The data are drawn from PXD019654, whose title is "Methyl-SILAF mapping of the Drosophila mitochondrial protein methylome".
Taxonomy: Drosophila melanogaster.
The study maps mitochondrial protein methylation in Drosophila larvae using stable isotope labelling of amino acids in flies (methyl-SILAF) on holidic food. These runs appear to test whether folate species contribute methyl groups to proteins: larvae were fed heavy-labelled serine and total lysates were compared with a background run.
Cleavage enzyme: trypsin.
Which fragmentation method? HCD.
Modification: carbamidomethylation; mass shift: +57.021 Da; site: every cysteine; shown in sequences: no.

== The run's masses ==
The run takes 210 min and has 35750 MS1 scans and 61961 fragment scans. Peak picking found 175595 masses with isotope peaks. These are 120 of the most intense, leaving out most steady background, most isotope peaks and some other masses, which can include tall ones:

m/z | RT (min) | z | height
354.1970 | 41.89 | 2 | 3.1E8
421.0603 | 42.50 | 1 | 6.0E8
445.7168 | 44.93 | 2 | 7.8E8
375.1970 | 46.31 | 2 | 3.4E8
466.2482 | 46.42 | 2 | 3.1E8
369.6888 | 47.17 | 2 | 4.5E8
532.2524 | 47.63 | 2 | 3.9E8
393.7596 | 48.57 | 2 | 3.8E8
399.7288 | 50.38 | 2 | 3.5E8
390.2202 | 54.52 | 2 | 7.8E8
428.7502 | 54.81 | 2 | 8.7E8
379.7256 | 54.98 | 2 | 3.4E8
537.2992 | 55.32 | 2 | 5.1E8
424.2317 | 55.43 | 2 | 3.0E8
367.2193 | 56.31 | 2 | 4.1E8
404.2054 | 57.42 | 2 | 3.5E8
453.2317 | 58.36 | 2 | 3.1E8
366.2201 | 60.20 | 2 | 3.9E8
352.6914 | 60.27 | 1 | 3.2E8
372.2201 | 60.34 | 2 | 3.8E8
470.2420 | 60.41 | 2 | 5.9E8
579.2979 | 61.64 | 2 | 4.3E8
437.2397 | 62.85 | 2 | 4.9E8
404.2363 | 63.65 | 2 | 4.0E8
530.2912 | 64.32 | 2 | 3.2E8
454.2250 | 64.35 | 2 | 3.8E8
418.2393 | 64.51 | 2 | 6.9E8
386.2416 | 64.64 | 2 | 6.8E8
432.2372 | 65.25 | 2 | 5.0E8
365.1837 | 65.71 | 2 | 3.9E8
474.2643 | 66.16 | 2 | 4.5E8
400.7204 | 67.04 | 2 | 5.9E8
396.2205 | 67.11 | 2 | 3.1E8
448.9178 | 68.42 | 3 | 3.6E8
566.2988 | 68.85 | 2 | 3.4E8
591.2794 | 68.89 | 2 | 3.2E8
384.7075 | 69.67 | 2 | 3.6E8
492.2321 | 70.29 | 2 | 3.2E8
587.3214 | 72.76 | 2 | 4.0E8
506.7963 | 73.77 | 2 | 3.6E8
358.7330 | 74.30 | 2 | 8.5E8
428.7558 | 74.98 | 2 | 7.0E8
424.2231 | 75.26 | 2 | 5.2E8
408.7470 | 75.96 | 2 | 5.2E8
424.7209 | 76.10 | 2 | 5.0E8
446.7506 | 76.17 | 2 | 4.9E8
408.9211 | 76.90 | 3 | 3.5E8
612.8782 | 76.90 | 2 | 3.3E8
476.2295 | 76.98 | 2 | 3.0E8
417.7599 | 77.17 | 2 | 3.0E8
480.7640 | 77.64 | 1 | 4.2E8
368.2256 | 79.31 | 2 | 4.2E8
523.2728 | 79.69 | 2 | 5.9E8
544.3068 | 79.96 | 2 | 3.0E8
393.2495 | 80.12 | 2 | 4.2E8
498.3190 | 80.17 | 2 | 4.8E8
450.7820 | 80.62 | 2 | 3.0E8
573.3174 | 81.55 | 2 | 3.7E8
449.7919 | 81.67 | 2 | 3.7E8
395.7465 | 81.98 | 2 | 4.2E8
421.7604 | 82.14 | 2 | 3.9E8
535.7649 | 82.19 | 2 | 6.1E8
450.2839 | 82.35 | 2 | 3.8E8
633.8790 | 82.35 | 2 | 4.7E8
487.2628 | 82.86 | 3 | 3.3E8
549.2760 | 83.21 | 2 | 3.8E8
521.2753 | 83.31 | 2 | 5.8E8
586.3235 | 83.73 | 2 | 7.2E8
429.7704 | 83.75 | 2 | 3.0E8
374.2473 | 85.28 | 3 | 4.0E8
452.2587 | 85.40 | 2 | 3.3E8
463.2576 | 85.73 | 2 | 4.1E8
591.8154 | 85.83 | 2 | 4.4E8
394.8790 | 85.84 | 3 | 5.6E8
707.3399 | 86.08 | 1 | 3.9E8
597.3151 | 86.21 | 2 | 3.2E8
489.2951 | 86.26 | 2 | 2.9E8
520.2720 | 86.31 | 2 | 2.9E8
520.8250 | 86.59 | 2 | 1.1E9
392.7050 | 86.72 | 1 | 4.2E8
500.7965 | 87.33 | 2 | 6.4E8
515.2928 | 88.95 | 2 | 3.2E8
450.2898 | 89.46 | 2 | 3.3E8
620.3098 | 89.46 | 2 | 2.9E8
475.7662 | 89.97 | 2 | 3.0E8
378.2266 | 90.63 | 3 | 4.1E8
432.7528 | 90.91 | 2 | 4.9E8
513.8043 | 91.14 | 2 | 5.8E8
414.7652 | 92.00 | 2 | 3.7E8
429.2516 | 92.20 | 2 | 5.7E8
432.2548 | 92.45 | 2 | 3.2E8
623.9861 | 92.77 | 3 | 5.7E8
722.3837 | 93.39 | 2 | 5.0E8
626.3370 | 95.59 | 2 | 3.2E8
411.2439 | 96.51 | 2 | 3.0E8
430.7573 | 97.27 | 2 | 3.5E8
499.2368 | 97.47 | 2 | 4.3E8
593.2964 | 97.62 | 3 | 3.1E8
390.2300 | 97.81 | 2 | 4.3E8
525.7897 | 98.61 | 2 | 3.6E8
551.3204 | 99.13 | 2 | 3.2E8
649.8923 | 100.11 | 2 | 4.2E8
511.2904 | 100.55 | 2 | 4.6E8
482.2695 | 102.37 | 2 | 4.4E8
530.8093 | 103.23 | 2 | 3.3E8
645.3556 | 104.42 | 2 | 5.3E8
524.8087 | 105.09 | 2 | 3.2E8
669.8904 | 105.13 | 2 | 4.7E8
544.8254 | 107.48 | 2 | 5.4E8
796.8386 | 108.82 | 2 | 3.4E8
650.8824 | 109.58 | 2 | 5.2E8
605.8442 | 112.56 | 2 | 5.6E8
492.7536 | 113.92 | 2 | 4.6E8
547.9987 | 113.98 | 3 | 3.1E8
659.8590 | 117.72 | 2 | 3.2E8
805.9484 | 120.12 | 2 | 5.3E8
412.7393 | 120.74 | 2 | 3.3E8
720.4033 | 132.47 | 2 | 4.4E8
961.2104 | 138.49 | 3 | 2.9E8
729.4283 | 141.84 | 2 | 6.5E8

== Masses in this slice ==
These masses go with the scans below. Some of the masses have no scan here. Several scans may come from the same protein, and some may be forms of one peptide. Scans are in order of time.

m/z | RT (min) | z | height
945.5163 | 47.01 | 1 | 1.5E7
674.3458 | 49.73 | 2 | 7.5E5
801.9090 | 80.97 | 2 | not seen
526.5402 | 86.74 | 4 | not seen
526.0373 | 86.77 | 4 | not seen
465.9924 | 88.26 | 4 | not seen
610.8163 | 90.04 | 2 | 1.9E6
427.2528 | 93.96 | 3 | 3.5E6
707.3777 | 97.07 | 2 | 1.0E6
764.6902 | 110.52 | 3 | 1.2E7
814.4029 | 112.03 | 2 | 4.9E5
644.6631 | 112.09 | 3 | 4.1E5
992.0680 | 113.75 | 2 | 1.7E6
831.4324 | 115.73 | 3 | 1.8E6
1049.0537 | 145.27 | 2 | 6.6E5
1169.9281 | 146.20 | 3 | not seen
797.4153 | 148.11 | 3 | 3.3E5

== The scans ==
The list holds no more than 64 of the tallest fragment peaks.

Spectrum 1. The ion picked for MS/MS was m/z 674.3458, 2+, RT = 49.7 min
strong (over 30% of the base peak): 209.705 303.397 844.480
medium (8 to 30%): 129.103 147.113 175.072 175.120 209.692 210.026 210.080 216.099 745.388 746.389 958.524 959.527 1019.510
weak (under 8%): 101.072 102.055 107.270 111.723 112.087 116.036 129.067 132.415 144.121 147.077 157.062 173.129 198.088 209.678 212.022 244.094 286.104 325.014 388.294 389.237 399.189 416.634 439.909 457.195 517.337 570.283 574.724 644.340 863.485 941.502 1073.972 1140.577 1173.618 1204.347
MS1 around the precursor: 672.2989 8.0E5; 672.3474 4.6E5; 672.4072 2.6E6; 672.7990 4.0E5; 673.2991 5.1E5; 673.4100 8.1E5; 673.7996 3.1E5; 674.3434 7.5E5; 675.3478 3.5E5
Candidates, best first:
1. SSSQNPTEELKK 99%
Peak labels: 101.072 imm(Q) | 102.055 imm(E) | 129.103 y1-H2O | 147.077 a2 | 147.113 y1 | 157.062 b2-H2O | 175.072 b2 | 244.094 b3-H2O | 388.294 y3 | 457.195 internal PTEE | 517.337 y4 | 570.283 internal PTEEL | 844.480 y7 | 941.502 y8-NH3 | 958.524 y8 | 959.527 y8 isotope | 1173.618 y10

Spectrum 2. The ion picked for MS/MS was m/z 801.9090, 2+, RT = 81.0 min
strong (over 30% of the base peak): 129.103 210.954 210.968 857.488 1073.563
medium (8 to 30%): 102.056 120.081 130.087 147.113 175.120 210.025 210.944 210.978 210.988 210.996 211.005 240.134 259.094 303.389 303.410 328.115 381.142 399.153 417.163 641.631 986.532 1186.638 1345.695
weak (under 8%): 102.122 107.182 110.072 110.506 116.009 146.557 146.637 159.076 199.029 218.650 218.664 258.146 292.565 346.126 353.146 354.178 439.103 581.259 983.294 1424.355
Candidates, best first:
1. EESAISEPAQVSSIR 99%
Peak labels: 102.056 a1 | 175.120 y1 | 259.094 b2 | 328.115 b3-H2O | 346.126 b3 | 399.153 b4-H2O | 417.163 b4 | 857.488 y8 | 986.532 y9 | 1073.563 y10 | 1186.638 y11

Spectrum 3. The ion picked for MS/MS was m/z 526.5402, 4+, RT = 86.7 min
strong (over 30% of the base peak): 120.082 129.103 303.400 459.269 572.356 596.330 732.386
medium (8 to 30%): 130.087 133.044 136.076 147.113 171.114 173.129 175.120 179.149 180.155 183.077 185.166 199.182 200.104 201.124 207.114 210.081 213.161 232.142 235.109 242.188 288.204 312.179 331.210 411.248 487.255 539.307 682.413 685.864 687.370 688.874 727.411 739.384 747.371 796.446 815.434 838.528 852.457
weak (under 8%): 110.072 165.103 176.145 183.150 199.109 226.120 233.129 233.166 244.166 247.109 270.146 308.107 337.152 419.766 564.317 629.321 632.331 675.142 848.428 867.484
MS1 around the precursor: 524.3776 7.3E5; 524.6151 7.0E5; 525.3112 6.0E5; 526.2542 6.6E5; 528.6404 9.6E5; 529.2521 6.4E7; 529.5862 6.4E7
Candidates, best first:
1. LKSFEDKPFAAASIGQVHR selected as M+2 90%
Peak labels: 110.072 imm(H) | 120.082 imm(F) | 175.120 y1 | 242.188 b2 | 312.179 y2 | 411.248 y3 | 539.307 y4 | 596.330 y5 | 796.446 y7 | 867.484 y8

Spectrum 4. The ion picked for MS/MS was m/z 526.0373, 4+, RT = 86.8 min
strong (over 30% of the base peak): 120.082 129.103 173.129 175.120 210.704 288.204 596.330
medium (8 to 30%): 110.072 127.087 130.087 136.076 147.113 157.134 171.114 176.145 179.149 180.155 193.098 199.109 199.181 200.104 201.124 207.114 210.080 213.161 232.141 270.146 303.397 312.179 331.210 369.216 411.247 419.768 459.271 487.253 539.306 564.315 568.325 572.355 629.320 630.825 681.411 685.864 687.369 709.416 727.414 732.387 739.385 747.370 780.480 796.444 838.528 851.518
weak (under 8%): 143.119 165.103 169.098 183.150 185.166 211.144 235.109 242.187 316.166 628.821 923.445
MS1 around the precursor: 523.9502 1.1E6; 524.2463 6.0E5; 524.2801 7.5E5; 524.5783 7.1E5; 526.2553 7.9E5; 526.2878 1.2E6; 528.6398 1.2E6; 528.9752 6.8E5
Candidates, best first:
1. LKSFEDKPFAAASIGQVHR 90%
Peak labels: 110.072 imm(H) | 120.082 imm(F) | 175.120 y1 | 242.187 b2 | 312.179 y2 | 411.247 y3 | 539.306 y4 | 596.330 y5 | 709.416 y6 | 796.444 y7

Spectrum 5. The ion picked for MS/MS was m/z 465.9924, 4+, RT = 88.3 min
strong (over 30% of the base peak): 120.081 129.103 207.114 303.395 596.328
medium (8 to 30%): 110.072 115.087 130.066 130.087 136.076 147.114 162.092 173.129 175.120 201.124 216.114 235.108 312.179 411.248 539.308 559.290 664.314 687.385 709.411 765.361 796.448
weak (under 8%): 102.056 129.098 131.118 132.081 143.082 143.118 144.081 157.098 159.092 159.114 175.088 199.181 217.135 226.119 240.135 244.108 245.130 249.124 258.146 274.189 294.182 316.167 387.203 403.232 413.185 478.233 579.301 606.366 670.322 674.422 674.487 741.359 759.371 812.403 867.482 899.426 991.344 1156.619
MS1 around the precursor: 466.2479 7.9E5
Candidates, best first:
1. SFEDKPFAAASIGQVHR selected as M+1 99%
Peak labels: 102.056 imm(E) | 110.072 imm(H) | 115.087 internal AA-CO | 120.081 imm(F) | 143.082 internal AA | 173.129 internal SI-CO | 175.120 y1 | 201.124 internal SI | 207.114 a2 | 217.135 internal PF-CO | 235.108 b2 | 240.135 internal SIG-H2O | 245.130 internal PF | 258.146 internal SIG | 312.179 y2 | 316.167 internal PFA | 387.203 internal PFAA | 411.248 y3 | 539.308 y4 | 579.301 y5-NH3 | 596.328 y5 | 709.411 y6 | 796.448 y7 | 867.482 y8 | 1156.619 y11

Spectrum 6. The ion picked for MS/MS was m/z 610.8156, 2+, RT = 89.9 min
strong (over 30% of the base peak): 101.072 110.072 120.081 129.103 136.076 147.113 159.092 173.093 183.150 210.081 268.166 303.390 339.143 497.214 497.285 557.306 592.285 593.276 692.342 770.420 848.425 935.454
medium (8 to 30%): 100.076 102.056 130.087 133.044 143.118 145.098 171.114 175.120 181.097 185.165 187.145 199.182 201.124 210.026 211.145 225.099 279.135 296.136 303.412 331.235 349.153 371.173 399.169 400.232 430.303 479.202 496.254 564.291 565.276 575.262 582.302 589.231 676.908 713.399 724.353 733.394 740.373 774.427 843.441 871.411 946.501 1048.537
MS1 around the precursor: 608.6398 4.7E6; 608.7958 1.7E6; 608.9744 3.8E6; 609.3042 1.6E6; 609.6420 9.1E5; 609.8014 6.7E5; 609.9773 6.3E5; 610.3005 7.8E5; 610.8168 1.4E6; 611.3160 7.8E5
Candidates, best first:
1. ATLSDGMDVAIK 99%
Peak labels: 129.103 y1-H2O | 130.087 y1-NH3 | 145.098 a2 | 147.113 y1 | 173.093 b2 | 268.166 b3-H2O | 331.235 y3 | 430.303 y4 | 733.394 y7 | 848.425 y8 | 935.454 y9 | 1048.537 y10

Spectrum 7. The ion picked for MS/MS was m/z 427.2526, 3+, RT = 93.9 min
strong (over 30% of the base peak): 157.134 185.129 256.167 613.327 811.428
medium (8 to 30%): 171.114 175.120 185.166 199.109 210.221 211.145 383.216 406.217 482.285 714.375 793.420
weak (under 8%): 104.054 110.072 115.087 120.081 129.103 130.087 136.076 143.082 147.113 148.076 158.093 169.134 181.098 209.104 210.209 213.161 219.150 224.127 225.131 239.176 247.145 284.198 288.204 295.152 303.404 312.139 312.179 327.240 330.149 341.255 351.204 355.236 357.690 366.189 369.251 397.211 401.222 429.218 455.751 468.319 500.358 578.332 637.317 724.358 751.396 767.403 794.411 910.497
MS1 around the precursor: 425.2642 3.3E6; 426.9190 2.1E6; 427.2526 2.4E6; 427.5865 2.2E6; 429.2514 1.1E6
Candidates, best first:
1. LAALVPTMVAHR selected as M+1 99%
Peak labels: 104.054 imm(M) | 110.072 imm(H) | 115.087 internal AA-CO | 143.082 internal AA | 157.134 a2 | 158.093 y1-NH3 | 171.114 internal VA | 175.120 y1 | 181.098 internal PT-H2O | 185.129 b2 | 185.166 internal LV-CO | 199.109 internal PT | 209.104 internal AH | 213.161 internal LV | 256.167 b3 | 284.198 internal ALV | 295.152 y2-NH3 | 312.139 internal PTM-H2O | 312.179 y2 | 330.149 internal PTM | 341.255 a4 | 355.236 internal AALV | 357.690 y6++ | 366.189 y3-NH3 | 369.251 b4 | 383.216 y3 | 397.211 y7-H2O++ | 406.217 y7++ | 429.218 internal VPTM | 455.751 y8++ | 468.319 b5 | 482.285 y4 | 613.327 y5 | 637.317 internal PTMVAH | 714.375 y6 | 793.420 y7-H2O | 811.428 y7 | 910.497 y8

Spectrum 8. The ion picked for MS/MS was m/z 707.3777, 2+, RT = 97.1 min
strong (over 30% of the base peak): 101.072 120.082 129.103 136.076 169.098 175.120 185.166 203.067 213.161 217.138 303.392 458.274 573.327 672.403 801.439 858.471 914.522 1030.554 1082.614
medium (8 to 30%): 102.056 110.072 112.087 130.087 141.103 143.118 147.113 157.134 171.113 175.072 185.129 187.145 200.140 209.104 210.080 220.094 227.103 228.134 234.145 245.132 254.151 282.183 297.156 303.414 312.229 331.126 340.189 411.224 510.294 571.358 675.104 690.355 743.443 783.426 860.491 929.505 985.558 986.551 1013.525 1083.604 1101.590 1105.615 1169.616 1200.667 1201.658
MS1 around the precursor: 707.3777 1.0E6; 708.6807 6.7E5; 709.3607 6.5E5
Candidates, best first:
1. SDQPAIEVPELSK selected as M+1 90%
Peak labels: 101.072 imm(Q) | 102.056 imm(E) | 129.103 y1-H2O | 130.087 y1-NH3 | 147.113 y1 | 175.072 a2 | 203.067 b2 | 234.145 y2 | 282.183 internal PAI | 297.156 internal QPA | 331.126 b3 | 340.189 internal PEL | 411.224 internal PAIE | 510.294 internal PAIEV | 573.327 y5 | 783.426 y7-H2O | 801.439 y7 | 914.522 y8 | 985.558 y9 | 1082.614 y10

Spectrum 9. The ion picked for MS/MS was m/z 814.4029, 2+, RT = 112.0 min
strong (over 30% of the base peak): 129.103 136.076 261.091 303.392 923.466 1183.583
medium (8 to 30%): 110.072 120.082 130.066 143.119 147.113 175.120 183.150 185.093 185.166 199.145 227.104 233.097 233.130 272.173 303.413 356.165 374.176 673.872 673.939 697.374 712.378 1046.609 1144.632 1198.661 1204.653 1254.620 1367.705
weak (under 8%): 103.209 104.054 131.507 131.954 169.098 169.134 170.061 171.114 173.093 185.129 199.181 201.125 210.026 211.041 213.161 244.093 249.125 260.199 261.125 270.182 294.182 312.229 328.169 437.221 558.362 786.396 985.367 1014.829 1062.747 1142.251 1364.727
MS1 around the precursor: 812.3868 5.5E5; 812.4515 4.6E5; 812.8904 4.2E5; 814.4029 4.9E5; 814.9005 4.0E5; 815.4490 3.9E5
Candidates, best first:
1. EMIAPYPEYYVPR 99%
Peak labels: 104.054 imm(M) | 136.076 imm(Y) | 175.120 y1 | 233.097 a2 | 261.091 b2 | 272.173 y2 | 356.165 b3-H2O | 374.176 b3 | 697.374 y5 | 923.466 y7 | 1183.583 y9 | 1254.620 y10 | 1367.705 y11

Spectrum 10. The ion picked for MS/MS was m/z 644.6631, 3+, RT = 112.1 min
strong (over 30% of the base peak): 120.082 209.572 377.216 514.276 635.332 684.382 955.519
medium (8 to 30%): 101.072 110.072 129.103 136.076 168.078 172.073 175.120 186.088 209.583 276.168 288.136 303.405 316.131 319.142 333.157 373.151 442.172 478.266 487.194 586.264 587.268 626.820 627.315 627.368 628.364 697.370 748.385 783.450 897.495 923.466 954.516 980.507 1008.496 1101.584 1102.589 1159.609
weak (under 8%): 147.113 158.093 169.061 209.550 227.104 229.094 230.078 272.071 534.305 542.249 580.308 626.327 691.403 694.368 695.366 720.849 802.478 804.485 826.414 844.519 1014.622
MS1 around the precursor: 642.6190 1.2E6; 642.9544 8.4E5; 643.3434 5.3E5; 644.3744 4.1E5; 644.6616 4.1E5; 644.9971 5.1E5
Candidates, best first:
1. FREMIAPYPEYYVPR selected as M+1 85%
Peak labels: 120.082 imm(F) | 136.076 imm(Y) | 158.093 y1-NH3 | 175.120 y1 | 534.305 y4 | 697.370 y5 | 748.385 b6 | 826.414 y6 | 923.466 y7 | 980.507 a8 | 1008.496 b8

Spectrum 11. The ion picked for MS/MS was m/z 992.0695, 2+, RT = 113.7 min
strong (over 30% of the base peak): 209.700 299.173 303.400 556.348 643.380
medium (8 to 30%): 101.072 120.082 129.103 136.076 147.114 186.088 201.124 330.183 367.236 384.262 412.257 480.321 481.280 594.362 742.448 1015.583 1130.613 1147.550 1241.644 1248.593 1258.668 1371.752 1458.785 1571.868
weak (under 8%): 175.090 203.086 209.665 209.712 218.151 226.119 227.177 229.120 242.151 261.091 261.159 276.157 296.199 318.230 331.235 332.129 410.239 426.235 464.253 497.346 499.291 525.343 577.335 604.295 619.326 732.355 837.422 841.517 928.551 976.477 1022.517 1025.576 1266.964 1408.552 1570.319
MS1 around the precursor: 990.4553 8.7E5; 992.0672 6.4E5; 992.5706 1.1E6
Candidates, best first:
1. IGQILSIQDSSVVSPQLAK 99%
Peak labels: 101.072 imm(Q) | 129.103 y1-H2O | 147.114 y1 | 186.088 internal GQ | 201.124 y2-NH3 | 218.151 y2 | 226.119 internal PQ | 227.177 internal IL | 242.151 internal QI | 299.173 b3 | 331.235 y3 | 384.262 a4 | 410.239 internal PQLA | 412.257 b4 | 426.235 internal SPQL | 497.346 a5 | 499.291 y10-H2O++ | 525.343 b5 | 556.348 y5 | 594.362 b6-H2O | 643.380 y6 | 742.448 y7 | 841.517 y8 | 928.551 y9 | 1015.583 y10 | 1130.613 y11 | 1241.644 y12-NH3 | 1258.668 y12 | 1371.752 y13 | 1458.785 y14 | 1571.868 y15

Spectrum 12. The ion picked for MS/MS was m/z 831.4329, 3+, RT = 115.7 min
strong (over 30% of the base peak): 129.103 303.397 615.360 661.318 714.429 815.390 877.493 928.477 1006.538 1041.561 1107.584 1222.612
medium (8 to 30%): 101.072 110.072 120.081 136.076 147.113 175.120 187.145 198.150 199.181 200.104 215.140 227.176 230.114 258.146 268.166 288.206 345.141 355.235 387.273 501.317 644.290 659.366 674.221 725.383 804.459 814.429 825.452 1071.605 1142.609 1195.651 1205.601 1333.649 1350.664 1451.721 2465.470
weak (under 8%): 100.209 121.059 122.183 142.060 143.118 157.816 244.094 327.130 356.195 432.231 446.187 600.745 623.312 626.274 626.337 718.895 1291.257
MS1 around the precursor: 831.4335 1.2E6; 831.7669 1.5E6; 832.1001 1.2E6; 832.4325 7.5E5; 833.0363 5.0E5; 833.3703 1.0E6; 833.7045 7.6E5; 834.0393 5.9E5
Candidates, best first:
1. KETSTNPGIITQDTEYVNNVLR 99%
Peak labels: 101.072 imm(Q) | 136.076 imm(Y) | 175.120 y1 | 187.145 internal IT-CO | 199.181 internal II-CO | 215.140 internal IT | 227.176 internal II | 230.114 internal TQ | 244.094 internal QD | 258.146 b2 | 268.166 internal PGI | 288.206 y2 | 327.130 internal TQD-H2O | 345.141 internal TQD | 387.273 y3 | 446.187 internal TQDT | 501.317 y4 | 615.360 y5 | 644.290 b6-NH3 | 661.318 b6 | 714.429 y6 | 815.390 b8 | 877.493 y7 | 928.477 b9 | 1006.538 y8 | 1041.561 b10 | 1107.584 y9 | 1142.609 b11 | 1222.612 y10 | 1333.649 y11-NH3 | 1350.664 y11 | 1451.721 y12

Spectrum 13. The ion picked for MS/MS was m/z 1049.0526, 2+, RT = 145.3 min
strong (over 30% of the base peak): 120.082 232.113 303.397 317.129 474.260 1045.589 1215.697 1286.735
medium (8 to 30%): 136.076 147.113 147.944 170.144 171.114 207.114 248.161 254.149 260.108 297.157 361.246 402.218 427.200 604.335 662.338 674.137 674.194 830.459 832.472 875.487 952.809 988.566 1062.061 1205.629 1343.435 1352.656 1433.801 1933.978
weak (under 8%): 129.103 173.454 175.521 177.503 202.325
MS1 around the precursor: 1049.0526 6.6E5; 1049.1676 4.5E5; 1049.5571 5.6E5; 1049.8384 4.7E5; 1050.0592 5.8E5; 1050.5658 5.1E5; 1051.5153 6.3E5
Candidates, best first:
1. MASFGGLFAGLGLGTLNELTK 90%
Peak labels: 120.082 imm(F) | 129.103 y1-H2O | 147.113 y1 | 248.161 y2 | 361.246 y3 | 604.335 y5 | 875.487 y8 | 988.566 y9 | 1045.589 y10 | 1215.697 y12 | 1286.735 y13 | 1433.801 y14 | 1933.978 b20-NH3

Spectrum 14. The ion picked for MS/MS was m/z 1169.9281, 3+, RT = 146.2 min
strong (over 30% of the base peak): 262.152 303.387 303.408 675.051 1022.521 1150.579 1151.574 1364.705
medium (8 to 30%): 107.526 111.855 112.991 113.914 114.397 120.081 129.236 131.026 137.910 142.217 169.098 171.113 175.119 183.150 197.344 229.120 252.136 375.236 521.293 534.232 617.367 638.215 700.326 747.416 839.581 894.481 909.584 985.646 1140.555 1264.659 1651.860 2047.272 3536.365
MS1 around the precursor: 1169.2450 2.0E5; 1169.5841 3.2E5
Candidates, best first:
1. STPTAQNPASWDAANLDISSITLQEFEEILSR selected as M+3 85%
2. STPTAQNPASWDAAN[Deamidated]LDISSITLQEFEEILSR selected as M+2 5%
Peak labels (top candidate): 120.081 imm(F) | 175.119 y1 | 262.152 y2 | 375.236 y3 | 617.367 y5 | 700.326 b7 | 1022.521 y8 | 1150.579 y9 | 1151.574 y9 isotope | 1364.705 y11 | 1651.860 y14

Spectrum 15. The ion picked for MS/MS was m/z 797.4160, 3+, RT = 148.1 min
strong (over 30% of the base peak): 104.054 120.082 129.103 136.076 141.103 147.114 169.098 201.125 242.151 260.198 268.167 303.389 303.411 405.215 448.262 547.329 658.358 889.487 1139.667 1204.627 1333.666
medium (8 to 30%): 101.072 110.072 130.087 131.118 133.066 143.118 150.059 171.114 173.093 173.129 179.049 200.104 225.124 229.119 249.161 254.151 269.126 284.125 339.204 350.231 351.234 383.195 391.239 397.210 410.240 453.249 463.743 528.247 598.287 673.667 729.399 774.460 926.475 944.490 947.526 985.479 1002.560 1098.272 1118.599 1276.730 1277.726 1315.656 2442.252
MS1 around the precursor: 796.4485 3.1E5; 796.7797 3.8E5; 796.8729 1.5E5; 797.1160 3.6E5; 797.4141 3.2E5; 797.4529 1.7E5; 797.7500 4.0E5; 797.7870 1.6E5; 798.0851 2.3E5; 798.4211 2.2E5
Candidates, best first:
1. IQYPGVAQSIESDIDNLVGMLK 99%
Peak labels: 101.072 imm(Q) | 104.054 imm(M) | 129.103 y1-H2O | 130.087 y1-NH3 | 136.076 imm(Y) | 143.118 internal VA-CO | 147.114 y1 | 171.114 internal VA | 173.129 internal SI-CO | 200.104 internal AQ | 201.125 internal SI | 225.124 b2-NH3 | 229.119 internal DI | 242.151 b2 | 254.151 internal PGV | 260.198 y2 | 391.239 y3 | 405.215 b3 | 448.262 y4 | 453.249 internal PGVAQ | 547.329 y5 | 658.358 b6 | 729.399 b7 | 774.460 y7 | 889.487 y8 | 926.475 b9-H2O | 944.490 b9 | 1204.627 y11 | 1315.656 y12-H2O | 1333.666 y12

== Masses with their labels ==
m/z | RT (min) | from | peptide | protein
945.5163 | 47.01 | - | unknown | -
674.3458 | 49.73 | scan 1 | SSSQNPTEELKK | Coq8
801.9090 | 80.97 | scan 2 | EESAISEPAQVSSIR | Coq8
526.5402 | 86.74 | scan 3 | LKSFEDKPFAAASIGQVHR selected as M+2 | Coq8
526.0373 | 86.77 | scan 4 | LKSFEDKPFAAASIGQVHR | Coq8
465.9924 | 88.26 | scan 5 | SFEDKPFAAASIGQVHR selected as M+1 | Coq8
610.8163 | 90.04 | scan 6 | ATLSDGMDVAIK | Coq8
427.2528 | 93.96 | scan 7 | LAALVPTMVAHR selected as M+1 | Coq8
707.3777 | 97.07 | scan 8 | SDQPAIEVPELSK selected as M+1 | Coq8
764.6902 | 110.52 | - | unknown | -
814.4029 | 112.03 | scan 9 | EMIAPYPEYYVPR | Coq8
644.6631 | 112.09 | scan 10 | FREMIAPYPEYYVPR selected as M+1 | Coq8
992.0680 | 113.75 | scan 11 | IGQILSIQDSSVVSPQLAK | Coq8
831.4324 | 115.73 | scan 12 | KETSTNPGIITQDTEYVNNVLR | Coq8
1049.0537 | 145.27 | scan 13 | MASFGGLFAGLGLGTLNELTK | Coq8
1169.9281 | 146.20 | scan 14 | STPTAQNPASWDAANLDISSITLQEFEEILSR selected as M+3 | Coq8
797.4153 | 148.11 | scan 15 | IQYPGVAQSIESDIDNLVGMLK | Coq8

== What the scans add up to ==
- Scans 1, 2, 3, 4, 5, 6, 7, 8, 9, 10, 11, 12, 13, 14 and 15: 14 peptides of Coenzyme Q8 (Coq8, Q9VYI6). These scans cover residues 56-67, 99-113, 115-146, 169-190, 210-222, 237-257, 295-313, 346-398, 436-450 and 605-616 of its 661 residues.